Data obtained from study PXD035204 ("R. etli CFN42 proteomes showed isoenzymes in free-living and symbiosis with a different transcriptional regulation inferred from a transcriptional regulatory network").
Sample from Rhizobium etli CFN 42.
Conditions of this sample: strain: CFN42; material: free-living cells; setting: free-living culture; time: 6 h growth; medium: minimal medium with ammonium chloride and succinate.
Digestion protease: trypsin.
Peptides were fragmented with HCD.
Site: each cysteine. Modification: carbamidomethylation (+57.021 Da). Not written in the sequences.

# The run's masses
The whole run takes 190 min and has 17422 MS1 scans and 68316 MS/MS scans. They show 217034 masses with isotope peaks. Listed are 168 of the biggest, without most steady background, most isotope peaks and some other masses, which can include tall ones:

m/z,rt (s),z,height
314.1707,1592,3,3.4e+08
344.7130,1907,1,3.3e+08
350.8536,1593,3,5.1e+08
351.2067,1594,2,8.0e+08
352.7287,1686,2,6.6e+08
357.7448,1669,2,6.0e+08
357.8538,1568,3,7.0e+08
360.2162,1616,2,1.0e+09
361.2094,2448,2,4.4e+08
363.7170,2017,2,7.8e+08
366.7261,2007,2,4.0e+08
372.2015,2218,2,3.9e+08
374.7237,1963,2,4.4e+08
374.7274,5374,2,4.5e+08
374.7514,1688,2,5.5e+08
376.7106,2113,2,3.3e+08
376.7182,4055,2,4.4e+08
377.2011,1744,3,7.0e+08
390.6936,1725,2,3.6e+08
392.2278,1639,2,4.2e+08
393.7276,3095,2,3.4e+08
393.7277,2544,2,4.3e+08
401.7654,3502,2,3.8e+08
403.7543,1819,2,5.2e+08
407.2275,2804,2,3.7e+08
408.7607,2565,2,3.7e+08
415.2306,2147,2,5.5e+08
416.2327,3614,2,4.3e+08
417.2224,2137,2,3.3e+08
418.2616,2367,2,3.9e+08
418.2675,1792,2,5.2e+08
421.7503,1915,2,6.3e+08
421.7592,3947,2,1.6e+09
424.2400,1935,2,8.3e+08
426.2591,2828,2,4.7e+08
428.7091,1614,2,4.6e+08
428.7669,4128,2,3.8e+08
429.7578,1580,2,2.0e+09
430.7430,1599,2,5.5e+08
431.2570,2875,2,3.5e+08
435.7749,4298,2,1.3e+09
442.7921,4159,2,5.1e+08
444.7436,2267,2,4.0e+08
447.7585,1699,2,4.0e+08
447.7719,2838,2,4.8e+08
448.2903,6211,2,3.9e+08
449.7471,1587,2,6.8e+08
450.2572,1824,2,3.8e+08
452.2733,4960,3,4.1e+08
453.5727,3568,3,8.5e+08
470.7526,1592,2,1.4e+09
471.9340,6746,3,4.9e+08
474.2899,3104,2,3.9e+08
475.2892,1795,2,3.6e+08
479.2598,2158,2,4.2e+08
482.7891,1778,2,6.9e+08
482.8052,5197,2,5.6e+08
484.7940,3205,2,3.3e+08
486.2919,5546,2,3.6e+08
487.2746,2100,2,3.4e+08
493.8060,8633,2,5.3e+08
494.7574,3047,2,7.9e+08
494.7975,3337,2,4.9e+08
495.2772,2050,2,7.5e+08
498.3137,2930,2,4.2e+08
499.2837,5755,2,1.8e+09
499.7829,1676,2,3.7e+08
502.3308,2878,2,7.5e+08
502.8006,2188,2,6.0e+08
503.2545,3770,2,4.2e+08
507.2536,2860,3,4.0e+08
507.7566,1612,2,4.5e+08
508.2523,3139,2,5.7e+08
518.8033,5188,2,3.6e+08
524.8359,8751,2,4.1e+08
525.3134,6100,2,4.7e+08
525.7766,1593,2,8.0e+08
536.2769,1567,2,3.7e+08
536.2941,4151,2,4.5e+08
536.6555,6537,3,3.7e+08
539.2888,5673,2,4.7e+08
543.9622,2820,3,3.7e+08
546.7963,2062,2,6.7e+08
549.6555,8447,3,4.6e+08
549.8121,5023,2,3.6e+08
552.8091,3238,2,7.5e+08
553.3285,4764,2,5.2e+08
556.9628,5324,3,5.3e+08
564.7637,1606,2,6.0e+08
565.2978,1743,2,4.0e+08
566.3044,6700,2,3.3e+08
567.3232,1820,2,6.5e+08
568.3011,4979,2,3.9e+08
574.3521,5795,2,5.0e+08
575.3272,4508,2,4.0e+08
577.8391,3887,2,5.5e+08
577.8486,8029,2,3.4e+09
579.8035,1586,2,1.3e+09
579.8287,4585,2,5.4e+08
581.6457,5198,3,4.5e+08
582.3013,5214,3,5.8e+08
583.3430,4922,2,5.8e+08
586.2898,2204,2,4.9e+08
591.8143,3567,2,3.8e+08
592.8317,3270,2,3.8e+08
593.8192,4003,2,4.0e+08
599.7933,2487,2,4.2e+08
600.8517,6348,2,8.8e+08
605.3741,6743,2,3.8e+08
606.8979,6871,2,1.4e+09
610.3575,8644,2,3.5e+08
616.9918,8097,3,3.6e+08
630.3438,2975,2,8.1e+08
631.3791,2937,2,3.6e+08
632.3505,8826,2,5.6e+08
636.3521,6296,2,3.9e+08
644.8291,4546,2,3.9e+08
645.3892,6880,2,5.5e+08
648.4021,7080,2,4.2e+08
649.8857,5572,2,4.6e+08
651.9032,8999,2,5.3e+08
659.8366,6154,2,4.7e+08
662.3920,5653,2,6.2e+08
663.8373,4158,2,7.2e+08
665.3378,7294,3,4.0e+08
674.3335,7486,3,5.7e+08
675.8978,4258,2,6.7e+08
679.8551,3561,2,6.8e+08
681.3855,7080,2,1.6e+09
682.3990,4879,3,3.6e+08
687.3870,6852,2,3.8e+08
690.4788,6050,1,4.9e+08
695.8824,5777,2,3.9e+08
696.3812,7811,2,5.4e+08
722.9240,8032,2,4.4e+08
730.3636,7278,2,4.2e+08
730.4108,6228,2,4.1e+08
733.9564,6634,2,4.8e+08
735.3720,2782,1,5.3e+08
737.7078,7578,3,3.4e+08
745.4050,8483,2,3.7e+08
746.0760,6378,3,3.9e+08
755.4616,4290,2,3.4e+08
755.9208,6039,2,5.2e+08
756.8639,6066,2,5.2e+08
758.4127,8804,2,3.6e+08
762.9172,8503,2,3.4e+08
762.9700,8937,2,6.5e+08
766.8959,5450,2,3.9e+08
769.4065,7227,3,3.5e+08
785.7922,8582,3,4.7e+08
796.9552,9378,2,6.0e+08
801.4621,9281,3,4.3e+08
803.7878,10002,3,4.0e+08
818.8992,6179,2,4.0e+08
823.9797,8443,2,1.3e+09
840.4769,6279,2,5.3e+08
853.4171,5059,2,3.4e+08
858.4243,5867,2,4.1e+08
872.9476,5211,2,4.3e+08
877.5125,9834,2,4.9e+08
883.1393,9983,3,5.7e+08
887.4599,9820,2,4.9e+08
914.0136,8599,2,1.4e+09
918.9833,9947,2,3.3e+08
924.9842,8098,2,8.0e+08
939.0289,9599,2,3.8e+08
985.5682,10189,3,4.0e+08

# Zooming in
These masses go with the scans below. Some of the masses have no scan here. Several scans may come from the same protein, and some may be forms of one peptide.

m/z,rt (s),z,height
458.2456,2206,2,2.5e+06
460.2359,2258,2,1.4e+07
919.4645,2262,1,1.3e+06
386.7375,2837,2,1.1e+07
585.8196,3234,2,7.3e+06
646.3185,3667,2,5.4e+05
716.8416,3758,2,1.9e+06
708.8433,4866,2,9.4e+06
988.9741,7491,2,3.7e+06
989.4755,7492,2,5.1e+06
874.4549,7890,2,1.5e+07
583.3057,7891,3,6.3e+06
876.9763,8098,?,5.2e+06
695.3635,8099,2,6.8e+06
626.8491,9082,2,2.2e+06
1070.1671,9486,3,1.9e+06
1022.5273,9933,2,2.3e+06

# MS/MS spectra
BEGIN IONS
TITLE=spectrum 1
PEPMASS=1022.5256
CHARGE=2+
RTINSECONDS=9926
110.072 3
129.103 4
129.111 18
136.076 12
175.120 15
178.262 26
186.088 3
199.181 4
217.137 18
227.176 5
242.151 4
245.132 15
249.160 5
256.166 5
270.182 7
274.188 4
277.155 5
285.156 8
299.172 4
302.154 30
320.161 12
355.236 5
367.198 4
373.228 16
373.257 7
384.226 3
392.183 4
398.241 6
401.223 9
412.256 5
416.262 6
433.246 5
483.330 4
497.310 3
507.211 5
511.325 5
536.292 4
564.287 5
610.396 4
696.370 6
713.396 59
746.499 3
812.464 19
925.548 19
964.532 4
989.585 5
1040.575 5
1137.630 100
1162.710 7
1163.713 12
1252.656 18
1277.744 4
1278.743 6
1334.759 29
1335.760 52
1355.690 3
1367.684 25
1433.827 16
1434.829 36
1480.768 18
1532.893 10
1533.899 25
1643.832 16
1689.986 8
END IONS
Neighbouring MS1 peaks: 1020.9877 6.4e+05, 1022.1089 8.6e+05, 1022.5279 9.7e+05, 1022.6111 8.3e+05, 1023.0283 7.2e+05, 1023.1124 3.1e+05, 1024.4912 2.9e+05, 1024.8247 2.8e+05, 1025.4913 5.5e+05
Annotation:
mz,ion
136.076,immonium Y
175.120,y1
217.137,a2
242.151,internal QL
245.132,b2
249.160,internal YL-28
270.182,internal IGV
277.155,internal YL
302.154,b3
320.161,internal GVY
373.228,a4
392.183,internal YLD
401.223,b4
416.262,y3
433.246,internal IGVY
507.211,internal YLDD
536.292,a5
564.287,b5
696.370,y6-17
713.396,y6
812.464,y7
925.548,y8
1040.575,y9
1137.630,y10
1252.656,y11
1367.684,y12
1480.768,y13
1643.832,y14
Likeliest peptide: MIGVYLDDPDIVPAEQLR (confidence 99%)
Protein: Probable transcriptional regulator protein, AraC family (RHE_CH02321, Q2K7T5)

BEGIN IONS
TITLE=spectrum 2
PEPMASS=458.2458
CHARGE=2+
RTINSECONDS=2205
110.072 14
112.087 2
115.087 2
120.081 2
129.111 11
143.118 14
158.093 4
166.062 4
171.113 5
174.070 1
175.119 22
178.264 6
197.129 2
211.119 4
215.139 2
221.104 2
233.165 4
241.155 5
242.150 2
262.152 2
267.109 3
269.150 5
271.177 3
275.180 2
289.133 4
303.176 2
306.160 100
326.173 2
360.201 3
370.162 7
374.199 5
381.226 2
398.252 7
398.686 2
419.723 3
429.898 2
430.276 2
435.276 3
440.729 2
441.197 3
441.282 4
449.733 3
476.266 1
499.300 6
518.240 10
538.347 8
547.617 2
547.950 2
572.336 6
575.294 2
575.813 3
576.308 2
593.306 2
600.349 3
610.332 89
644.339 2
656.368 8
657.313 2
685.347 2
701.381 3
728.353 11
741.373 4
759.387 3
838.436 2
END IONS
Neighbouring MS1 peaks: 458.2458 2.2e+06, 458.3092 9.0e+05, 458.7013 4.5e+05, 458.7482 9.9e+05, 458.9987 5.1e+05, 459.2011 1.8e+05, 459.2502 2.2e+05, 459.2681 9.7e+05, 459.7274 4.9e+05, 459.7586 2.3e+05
Annotation:
mz,ion
112.087,immonium R-17
143.118,a2
158.093,y1-17
171.113,b2
175.119,y1
242.150,b3
289.133,y2-17
306.160,y2
381.226,b4-17
398.252,b4
449.733,precursor-17^2
518.240,y4
593.306,b6-17
610.332,b6
657.313,y5-17
728.353,y6-17
741.373,b7
Likeliest peptide: GLARPDMR (confidence 98%)
Protein: Probable transcriptional regulator protein, AraC family (RHE_CH02321, Q2K7T5)

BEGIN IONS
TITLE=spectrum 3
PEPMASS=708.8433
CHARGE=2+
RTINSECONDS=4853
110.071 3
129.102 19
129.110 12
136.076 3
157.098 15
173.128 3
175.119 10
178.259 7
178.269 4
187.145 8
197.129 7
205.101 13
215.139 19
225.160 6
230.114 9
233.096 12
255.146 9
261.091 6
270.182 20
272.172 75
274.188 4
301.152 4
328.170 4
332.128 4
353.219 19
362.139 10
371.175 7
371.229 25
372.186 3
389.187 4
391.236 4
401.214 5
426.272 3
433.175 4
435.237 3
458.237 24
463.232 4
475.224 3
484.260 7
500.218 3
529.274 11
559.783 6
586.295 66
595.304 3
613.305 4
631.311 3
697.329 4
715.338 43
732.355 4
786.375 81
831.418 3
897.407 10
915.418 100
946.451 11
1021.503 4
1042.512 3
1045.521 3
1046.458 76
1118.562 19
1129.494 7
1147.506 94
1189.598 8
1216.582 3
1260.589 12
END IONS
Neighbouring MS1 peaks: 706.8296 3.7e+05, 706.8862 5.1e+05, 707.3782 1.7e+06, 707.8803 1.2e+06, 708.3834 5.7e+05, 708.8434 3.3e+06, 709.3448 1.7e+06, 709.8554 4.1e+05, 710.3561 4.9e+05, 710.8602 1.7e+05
Annotation:
mz,ion
129.102,a2
157.098,b2
175.119,y1
187.145,internal IT-28
197.129,internal IT-18
205.101,internal TM-28
215.139,internal IT
233.096,internal TM
255.146,y2-17
261.091,internal ME
270.182,b3
272.172,y2
332.128,internal MEA
353.219,b4-18
362.139,internal TME
371.229,b4
401.214,y3
433.175,internal TMEA
458.237,y4
475.224,internal ITME
484.260,b5-18
529.274,y5
586.295,y6
613.305,b6-18
631.311,b6
697.329,y7-18
715.338,y7
786.375,y8
897.407,y9-18
915.418,y9
1046.458,y10
1129.494,y11-18
1147.506,y11
1260.589,y12
Likeliest peptide: GVITMEAEGAGEPR (confidence 99%)
Protein: 6-phosphogluconolactonase (pgl, Q2KCB7)

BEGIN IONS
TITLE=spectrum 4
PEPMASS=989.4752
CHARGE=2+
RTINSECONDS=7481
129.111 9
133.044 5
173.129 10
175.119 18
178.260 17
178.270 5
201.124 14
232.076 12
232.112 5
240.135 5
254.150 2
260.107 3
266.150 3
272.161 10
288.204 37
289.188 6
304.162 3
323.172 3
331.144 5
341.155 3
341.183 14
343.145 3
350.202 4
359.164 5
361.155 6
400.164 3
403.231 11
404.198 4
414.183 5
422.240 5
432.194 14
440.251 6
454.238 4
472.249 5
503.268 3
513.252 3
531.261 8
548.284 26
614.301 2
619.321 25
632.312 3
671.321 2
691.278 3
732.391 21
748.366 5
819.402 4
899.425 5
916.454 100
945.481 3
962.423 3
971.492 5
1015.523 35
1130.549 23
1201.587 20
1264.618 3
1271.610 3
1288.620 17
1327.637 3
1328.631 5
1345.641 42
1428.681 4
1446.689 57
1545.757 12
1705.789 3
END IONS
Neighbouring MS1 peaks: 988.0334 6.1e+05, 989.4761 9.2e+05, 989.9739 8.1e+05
Annotation:
mz,ion
133.044,immonium C(cam)
173.129,a2
175.119,y1
201.124,b2
232.076,internal AC
232.112,internal CV-28
254.150,b3-18
260.107,internal CV
272.161,b3
304.162,y2
331.144,internal ACV
343.145,internal CVT-18
361.155,internal CVT
404.198,a4
414.183,b4-18
432.194,b4
503.268,a5
513.252,b5-18
531.261,b5
548.284,y4
614.301,b6-18
619.321,y5
632.312,b6
671.321,b7-18
748.366,y6
819.402,y7
899.425,y8-17
916.454,y8
962.423,b10
1015.523,y9
1130.549,y10
1201.587,y11
1288.620,y12
1327.637,y13-18
1328.631,y13-18 isotope
1345.641,y13
1428.681,y14-18
1446.689,y14
1545.757,y15
1705.789,y16
Likeliest peptide: SIACVTGSADVPAEAPFER isolated at M+1 (confidence 99%)
Protein: Probable transcriptional regulator protein, AraC family (RHE_CH02321, Q2K7T5)

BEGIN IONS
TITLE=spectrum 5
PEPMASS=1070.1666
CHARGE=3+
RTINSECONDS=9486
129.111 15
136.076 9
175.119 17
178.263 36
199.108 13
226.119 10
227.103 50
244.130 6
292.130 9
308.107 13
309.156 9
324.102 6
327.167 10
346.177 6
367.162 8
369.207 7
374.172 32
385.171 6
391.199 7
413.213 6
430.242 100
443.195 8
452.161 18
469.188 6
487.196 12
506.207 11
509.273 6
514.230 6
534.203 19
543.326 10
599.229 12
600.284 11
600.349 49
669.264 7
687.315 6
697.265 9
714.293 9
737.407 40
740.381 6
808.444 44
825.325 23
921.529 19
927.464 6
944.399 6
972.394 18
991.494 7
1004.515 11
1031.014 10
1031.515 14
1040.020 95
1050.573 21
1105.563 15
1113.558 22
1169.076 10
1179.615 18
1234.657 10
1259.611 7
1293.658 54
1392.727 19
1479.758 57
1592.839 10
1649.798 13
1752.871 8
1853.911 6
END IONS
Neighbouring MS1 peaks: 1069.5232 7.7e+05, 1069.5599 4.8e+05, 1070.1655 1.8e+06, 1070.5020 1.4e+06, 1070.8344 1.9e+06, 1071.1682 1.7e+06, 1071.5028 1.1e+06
Annotation:
mz,ion
136.076,immonium Y
175.119,y1
199.108,internal PE-28
226.119,internal PGA
227.103,internal PE
292.130,internal YQ
308.107,internal FC
324.102,internal CY
327.167,internal PGAT
367.162,b4-18
369.207,y7^2
374.172,internal PEF
385.171,b4
413.213,y4-17
430.242,y4
452.161,internal CYQ
487.196,internal PGATC
514.230,b5-18
534.203,internal PEFC
543.326,y5
599.229,internal FCYQ
600.284,internal PGATCI
600.349,y6
697.265,internal PEFCY
737.407,y7
740.381,y14^2
808.444,y8
825.325,internal PEFCYQ
921.529,y9
927.464,y17^2
991.494,y19^2
1031.014,y20-18^2
1031.515,y20-17^2
1040.020,y20^2
1050.573,y10
1113.558,y21^2
1169.076,y22-17^2
1179.615,y11
1293.658,y12
1392.727,y13
1479.758,y14
1592.839,y15
1752.871,y16
1853.911,y17
Likeliest peptide: SAPEFCYQFPGATCISVNEEIAHGIPSAR (confidence 99%)
Protein: Methionine aminopeptidase (map2, Q2K5K4)

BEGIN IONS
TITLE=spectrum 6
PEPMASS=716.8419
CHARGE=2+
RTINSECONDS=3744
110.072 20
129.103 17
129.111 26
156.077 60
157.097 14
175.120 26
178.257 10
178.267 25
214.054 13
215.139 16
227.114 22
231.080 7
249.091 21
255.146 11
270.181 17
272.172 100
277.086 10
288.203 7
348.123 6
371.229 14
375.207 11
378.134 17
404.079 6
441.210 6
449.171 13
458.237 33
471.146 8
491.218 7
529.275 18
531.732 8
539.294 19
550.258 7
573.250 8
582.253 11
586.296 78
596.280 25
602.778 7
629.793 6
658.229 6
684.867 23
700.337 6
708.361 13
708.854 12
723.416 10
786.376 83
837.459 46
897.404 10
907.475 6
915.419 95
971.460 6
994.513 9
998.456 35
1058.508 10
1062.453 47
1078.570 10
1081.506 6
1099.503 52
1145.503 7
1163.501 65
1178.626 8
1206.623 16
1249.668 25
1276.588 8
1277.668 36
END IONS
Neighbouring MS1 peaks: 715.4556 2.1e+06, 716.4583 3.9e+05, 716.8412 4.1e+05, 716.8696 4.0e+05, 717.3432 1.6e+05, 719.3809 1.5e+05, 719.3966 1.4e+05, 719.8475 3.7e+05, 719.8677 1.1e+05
Against scan 3, this peptide measures about 16.00 Da heavier. Shared peaks include scan 3's b4, y1, y2, y4, y5, y6, y8 and y9. Shifted by that mass: that scan's y10 to 1062.453, y11 to 1163.501, y12 to 1276.588.
Annotation:
mz,ion
129.103,a2
157.097,b2
175.120,y1
215.139,internal IT
231.080,internal TM[Oxidation]-18
249.091,internal TM[Oxidation]
255.146,y2-17
270.181,b3
272.172,y2
277.086,internal M[Oxidation]E
348.123,internal M[Oxidation]EA
371.229,b4
378.134,internal TM[Oxidation]E
441.210,y4-17
449.171,internal TM[Oxidation]EA
458.237,y4
491.218,internal ITM[Oxidation]E
529.275,y5
531.732,y10^2
550.258,y11-64^2
573.250,y11-18^2
582.253,y11^2
586.296,y6
629.793,y12-18^2
700.337,b7-18
786.376,y8
897.404,y9-18
915.419,y9
998.456,y10-64
1062.453,y10
1099.503,y11-64
1163.501,y11
1276.588,y12
Likeliest peptide: GVITM[Oxidation]EAEGAGEPR (confidence 99%)
Protein: 6-phosphogluconolactonase (pgl, Q2KCB7)

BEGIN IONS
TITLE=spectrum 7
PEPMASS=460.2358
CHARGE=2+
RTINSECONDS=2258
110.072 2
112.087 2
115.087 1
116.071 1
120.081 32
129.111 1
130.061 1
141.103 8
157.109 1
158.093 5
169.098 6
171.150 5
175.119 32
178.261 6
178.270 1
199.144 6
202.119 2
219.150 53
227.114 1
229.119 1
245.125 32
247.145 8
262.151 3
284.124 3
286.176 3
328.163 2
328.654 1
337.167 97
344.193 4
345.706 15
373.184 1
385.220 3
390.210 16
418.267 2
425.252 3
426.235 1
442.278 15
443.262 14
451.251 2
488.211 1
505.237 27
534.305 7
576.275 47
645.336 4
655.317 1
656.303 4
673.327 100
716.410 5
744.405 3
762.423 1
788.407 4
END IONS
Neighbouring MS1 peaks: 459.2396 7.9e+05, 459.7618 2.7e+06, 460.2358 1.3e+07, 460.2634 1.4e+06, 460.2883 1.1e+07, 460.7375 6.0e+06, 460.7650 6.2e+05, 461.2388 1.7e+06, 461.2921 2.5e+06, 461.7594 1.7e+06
Annotation:
mz,ion
112.087,immonium R-17
120.081,immonium F
141.103,internal PA-28
157.109,y1-18
158.093,y1-17
169.098,internal PA
175.119,y1
219.150,a2
247.145,b2
284.124,internal PAD
328.163,y6-18^2
328.654,y6-17^2
337.167,y6^2
373.184,y3-17
390.210,y3
488.211,y4-17
505.237,y4
576.275,y5
655.317,y6-18
656.303,y6-17
673.327,y6
Likeliest peptide: FVPADNTR (confidence 99%)
Protein: 6-phosphogluconolactonase (pgl, Q2KCB7)
Likely also present: LDRPYVR, charge 2, m/z 459.76; its peaks: b2 229.119, b3 385.220, y4 534.305, b5 645.336, b6 744.405

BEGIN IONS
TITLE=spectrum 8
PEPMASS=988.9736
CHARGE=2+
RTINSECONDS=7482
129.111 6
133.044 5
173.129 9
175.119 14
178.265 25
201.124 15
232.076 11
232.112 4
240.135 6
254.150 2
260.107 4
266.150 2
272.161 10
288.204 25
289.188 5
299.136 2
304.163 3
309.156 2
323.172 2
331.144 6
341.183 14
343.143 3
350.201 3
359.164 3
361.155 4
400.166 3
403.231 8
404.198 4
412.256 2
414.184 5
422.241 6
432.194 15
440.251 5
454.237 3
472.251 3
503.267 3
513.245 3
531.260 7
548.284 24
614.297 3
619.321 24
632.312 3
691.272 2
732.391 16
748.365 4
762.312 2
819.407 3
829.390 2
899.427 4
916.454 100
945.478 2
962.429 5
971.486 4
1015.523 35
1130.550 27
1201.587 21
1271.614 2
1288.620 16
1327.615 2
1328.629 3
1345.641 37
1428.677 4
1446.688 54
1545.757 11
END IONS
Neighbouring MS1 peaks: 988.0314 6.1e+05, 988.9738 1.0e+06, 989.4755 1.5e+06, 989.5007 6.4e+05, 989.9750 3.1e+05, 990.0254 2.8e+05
Annotation:
mz,ion
133.044,immonium C(cam)
173.129,a2
175.119,y1
201.124,b2
232.076,internal AC
232.112,internal CV-28
254.150,b3-18
260.107,internal CV
272.161,b3
304.163,y2
331.144,internal ACV
343.143,internal CVT-18
361.155,internal CVT
404.198,a4
414.184,b4-18
432.194,b4
503.267,a5
513.245,b5-18
531.260,b5
548.284,y4
614.297,b6-18
619.321,y5
632.312,b6
748.365,y6
819.407,y7
829.390,b9-18
899.427,y8-17
916.454,y8
962.429,b10
1015.523,y9
1130.550,y10
1201.587,y11
1288.620,y12
1345.641,y13
1428.677,y14-18
1446.688,y14
1545.757,y15
Likeliest peptide: SIACVTGSADVPAEAPFER (confidence 99%)
Protein: Probable transcriptional regulator protein, AraC family (RHE_CH02321, Q2K7T5)

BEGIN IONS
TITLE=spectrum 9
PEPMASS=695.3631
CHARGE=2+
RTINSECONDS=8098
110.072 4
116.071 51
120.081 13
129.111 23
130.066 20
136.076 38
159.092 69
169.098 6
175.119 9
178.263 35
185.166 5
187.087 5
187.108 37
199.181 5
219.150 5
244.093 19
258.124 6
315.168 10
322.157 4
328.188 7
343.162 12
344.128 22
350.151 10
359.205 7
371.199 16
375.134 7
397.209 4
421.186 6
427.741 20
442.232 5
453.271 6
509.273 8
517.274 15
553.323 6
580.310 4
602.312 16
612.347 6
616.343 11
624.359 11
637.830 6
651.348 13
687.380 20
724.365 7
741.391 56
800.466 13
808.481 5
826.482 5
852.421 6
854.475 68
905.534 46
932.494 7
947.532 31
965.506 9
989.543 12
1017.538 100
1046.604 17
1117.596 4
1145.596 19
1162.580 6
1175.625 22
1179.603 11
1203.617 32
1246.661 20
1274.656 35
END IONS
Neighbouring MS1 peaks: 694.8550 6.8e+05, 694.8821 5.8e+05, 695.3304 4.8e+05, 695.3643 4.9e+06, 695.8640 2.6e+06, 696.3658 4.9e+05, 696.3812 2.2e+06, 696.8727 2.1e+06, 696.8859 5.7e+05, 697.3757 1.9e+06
Annotation:
mz,ion
116.071,y1
136.076,immonium Y
159.092,immonium W
169.098,y2-18
187.108,y2
258.124,internal WA
322.157,internal YW-28
350.151,internal YW
371.199,b7^2
421.186,internal YWA
427.741,b8^2
509.273,b9^2
602.312,b10^2
612.347,b6
637.830,b11^2
724.365,b7-17
741.391,b7
826.482,a8
854.475,b8
989.543,a9
1017.538,b9
1162.580,y10
1175.625,a10
1203.617,b10
1246.661,a11
1274.656,b11
Likeliest peptide: RATSPVEIYWAP (confidence 99%)
Protein: 6-phosphogluconolactonase (pgl, Q2KCB7)

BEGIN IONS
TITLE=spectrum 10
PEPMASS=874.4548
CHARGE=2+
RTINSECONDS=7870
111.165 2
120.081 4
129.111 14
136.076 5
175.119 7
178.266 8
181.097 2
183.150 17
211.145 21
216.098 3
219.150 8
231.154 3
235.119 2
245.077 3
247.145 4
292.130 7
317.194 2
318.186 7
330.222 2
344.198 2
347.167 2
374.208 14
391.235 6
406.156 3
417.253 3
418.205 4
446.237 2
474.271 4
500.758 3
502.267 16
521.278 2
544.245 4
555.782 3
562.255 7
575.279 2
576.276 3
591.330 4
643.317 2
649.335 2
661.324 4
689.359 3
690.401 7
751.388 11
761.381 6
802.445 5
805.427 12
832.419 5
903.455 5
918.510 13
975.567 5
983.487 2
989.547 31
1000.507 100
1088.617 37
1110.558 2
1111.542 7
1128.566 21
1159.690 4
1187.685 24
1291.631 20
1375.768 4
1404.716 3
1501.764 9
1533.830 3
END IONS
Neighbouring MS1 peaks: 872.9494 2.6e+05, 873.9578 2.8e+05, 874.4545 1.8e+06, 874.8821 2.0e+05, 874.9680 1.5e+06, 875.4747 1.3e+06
Annotation:
mz,ion
120.081,immonium F
136.076,immonium Y
175.119,y1
183.150,internal PL-28
211.145,internal PL
219.150,a2
247.145,b2
292.130,internal YQ
317.194,y3
344.198,b3
374.208,internal PLY
446.237,y4
500.758,y10^2
502.267,internal PLYQ
555.782,y11-18^2
575.279,y5
751.388,y14^2
761.381,y7
832.419,y8
903.455,y9
983.487,y10-17
1000.507,y10
1110.558,y11-18
1111.542,y11-17
1128.566,y11
1291.631,y12
1404.716,y13
1501.764,y14
Likeliest peptide: FVPLYQPAASVEEAAR (confidence 99%)
Protein: 6-phosphogluconolactonase (pgl, Q2KCB7)

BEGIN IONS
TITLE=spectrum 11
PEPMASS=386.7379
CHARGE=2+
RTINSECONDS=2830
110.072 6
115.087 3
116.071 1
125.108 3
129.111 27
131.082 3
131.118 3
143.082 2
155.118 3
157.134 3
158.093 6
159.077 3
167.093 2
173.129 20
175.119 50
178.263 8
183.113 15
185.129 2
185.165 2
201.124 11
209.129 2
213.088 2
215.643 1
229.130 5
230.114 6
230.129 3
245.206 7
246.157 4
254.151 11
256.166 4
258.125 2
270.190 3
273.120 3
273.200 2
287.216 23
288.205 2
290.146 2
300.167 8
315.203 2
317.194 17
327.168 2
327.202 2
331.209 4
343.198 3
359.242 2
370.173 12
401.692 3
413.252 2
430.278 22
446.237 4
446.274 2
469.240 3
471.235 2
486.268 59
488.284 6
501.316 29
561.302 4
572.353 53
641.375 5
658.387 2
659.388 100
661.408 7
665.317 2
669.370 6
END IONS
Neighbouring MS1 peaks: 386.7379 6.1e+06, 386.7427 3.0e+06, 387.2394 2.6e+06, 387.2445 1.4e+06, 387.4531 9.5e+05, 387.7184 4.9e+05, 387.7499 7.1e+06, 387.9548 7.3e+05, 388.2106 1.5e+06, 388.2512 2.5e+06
Annotation:
mz,ion
115.087,internal AA-28
131.082,internal SA-28
143.082,internal AA
157.134,internal AI-28
158.093,y1-17
159.077,internal SA
173.129,a2
175.119,y1
183.113,b2-18
185.129,internal AI
201.124,b2
215.643,y4^2
229.130,y2-17
230.114,internal SAA
246.157,y2
254.151,b3-18
256.166,internal AAI
300.167,y3-17
315.203,a4
317.194,y3
327.202,internal AAIA
343.198,b4
413.252,y4-17
430.278,y4
501.316,y5
572.353,y6
641.375,y7-18
659.388,y7
Likeliest peptide: LSAAIAAR (confidence 75%); or ISAALAAR (confidence 25%)
I/L variants: identical fragment masses.
Protein: 6-phosphogluconolactonase (pgl, Q2KCB7)

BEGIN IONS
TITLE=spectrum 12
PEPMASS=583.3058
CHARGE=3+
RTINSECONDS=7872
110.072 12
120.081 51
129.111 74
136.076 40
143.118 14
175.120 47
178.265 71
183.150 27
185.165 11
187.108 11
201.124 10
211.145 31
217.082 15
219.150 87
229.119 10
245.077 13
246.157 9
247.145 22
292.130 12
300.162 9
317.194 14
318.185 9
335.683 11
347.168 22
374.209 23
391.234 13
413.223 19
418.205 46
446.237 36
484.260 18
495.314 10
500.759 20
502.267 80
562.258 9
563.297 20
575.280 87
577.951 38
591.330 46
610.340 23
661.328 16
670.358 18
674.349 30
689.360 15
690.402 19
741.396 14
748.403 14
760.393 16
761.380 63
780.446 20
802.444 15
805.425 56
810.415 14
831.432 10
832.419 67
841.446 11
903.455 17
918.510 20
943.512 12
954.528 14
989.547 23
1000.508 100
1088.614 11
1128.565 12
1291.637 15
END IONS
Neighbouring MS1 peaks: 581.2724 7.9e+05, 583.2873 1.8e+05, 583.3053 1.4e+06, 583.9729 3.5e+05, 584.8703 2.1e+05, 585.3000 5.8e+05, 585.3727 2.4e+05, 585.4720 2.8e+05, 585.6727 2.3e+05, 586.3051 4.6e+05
The same neutral mass as scan 10, at another charge and at about the same time. Recurring here: that scan's y5, y7, y8, y9, y10, y10^2, y11 and y12.
Annotation:
mz,ion
120.081,immonium F
136.076,immonium Y
175.120,y1
183.150,internal PL-28
187.108,internal SV
201.124,internal VE-28
211.145,internal PL
219.150,a2
229.119,internal VE
246.157,y2
247.145,b2
292.130,internal YQ
317.194,y3
374.209,internal PLY
446.237,y4
500.759,y10^2
502.267,internal PLYQ
575.280,y5
670.358,internal PLYQPA
674.349,y6
748.403,b6
761.380,y7
832.419,y8
903.455,y9
1000.508,y10
1128.565,y11
1291.637,y12
Likeliest peptide: FVPLYQPAASVEEAAR (confidence 99%)
Protein: 6-phosphogluconolactonase (pgl, Q2KCB7)

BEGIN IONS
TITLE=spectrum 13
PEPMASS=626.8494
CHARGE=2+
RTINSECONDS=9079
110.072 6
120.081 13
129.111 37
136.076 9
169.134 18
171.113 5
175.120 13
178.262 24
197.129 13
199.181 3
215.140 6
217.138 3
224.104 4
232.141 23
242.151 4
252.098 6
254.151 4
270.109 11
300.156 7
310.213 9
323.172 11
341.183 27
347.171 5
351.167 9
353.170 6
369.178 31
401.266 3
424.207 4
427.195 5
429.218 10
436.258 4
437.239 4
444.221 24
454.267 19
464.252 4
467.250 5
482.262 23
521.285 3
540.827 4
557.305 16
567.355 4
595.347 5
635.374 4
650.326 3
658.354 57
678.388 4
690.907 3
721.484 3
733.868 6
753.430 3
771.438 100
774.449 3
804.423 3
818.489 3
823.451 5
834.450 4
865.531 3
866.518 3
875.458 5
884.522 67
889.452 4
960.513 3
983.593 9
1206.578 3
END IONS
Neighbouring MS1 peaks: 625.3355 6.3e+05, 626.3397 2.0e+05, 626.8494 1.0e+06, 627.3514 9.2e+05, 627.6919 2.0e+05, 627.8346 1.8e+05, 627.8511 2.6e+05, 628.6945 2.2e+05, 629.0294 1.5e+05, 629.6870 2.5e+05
Annotation:
mz,ion
169.134,internal PV-28
175.120,y1
197.129,internal PV
215.140,internal LT
232.141,y2
252.098,b3-18
254.151,internal GPV
270.109,b3
310.213,internal PVI
341.183,a4
347.171,y3
351.167,b4-18
369.178,b4
427.195,y4-17
444.221,y4
454.267,a5
464.252,b5-18
482.262,b5
540.827,y10^2
557.305,y5
567.355,a6
595.347,b6
658.354,y6
678.388,b7-18
753.430,y7-18
771.438,y7
866.518,y8-18
884.522,y8
983.593,y9
Likeliest peptide: N[Deamidated]GPVILTLPDGR (confidence 99%)
Protein: Methionine aminopeptidase (map2, Q2K5K4)

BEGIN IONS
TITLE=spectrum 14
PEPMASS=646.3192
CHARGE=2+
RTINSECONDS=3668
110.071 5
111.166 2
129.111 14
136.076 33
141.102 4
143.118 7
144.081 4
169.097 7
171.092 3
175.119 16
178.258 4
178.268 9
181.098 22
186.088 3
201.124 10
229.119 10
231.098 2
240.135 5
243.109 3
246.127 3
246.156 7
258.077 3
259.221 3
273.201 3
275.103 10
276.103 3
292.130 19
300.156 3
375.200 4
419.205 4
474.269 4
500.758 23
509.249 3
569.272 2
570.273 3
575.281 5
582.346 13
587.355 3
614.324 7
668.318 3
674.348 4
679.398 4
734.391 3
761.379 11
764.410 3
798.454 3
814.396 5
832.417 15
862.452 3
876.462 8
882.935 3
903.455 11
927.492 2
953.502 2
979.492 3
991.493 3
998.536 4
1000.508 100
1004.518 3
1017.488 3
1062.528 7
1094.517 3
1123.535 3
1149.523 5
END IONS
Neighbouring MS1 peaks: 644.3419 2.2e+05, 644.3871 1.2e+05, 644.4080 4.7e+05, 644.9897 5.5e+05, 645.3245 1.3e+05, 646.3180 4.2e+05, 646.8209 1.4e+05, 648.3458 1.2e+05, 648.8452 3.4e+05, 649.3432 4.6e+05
Compared with scan 10, this peptide measures about 456.27 Da lighter. The peaks in common include that scan's y1, y5, y7, y8, y9, y10 and y10^2.
Annotation:
mz,ion
136.076,immonium Y
141.102,internal PA-28
169.097,internal PA
175.119,y1
201.124,internal VE-28
229.119,internal VE
240.135,internal PAA
246.156,y2
275.103,b2-17
292.130,b2
500.758,y10^2
575.281,y5
674.348,y6
761.379,y7
832.417,y8
903.455,y9
1000.508,y10
Likeliest peptide: YQPAASVEEAAR (confidence 99%)
Protein: 6-phosphogluconolactonase (pgl, Q2KCB7)

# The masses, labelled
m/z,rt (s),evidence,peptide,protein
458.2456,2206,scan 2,GLARPDMR,"Probable transcriptional regulator protein, AraC family (Q2K7T5)"
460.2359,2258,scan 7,FVPADNTR,pgl
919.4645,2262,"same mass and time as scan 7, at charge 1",FVPADNTR,pgl
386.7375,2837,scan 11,LSAAIAAR (I or L uncertain),pgl
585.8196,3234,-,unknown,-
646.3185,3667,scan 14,YQPAASVEEAAR,pgl
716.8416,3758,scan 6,GVITM[Oxidation]EAEGAGEPR,pgl
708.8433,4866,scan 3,GVITMEAEGAGEPR,pgl
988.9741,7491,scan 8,SIACVTGSADVPAEAPFER,"Probable transcriptional regulator protein, AraC family (Q2K7T5)"
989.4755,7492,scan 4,SIACVTGSADVPAEAPFER isolated at M+1,"Probable transcriptional regulator protein, AraC family (Q2K7T5)"
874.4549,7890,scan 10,FVPLYQPAASVEEAAR,pgl
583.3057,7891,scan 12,FVPLYQPAASVEEAAR,pgl
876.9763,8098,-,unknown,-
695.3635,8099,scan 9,RATSPVEIYWAP,pgl
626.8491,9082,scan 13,N[Deamidated]GPVILTLPDGR,map2
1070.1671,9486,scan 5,SAPEFCYQFPGATCISVNEEIAHGIPSAR,map2
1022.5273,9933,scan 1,MIGVYLDDPDIVPAEQLR,"Probable transcriptional regulator protein, AraC family (Q2K7T5)"

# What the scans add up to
- Scans 1, 2, 4 and 8: 3 peptides of Probable transcriptional regulator protein, AraC family (RHE_CH02321, Q2K7T5). These scans cover residues 140-184 of its 253 residues.
- Scans 3, 6, 7, 9, 10, 11, 12 and 14: 6 peptides of 6-phosphogluconolactonase (pgl, Q2KCB7). These scans cover residues 26-33, 72-79, 99-114, 161-174 and 221-232 of its 232 residues.
- Scans 5 and 13: 2 peptides of Methionine aminopeptidase (map2, Q2K5K4). These scans cover residues 25-53 and 211-222 of its 223 residues.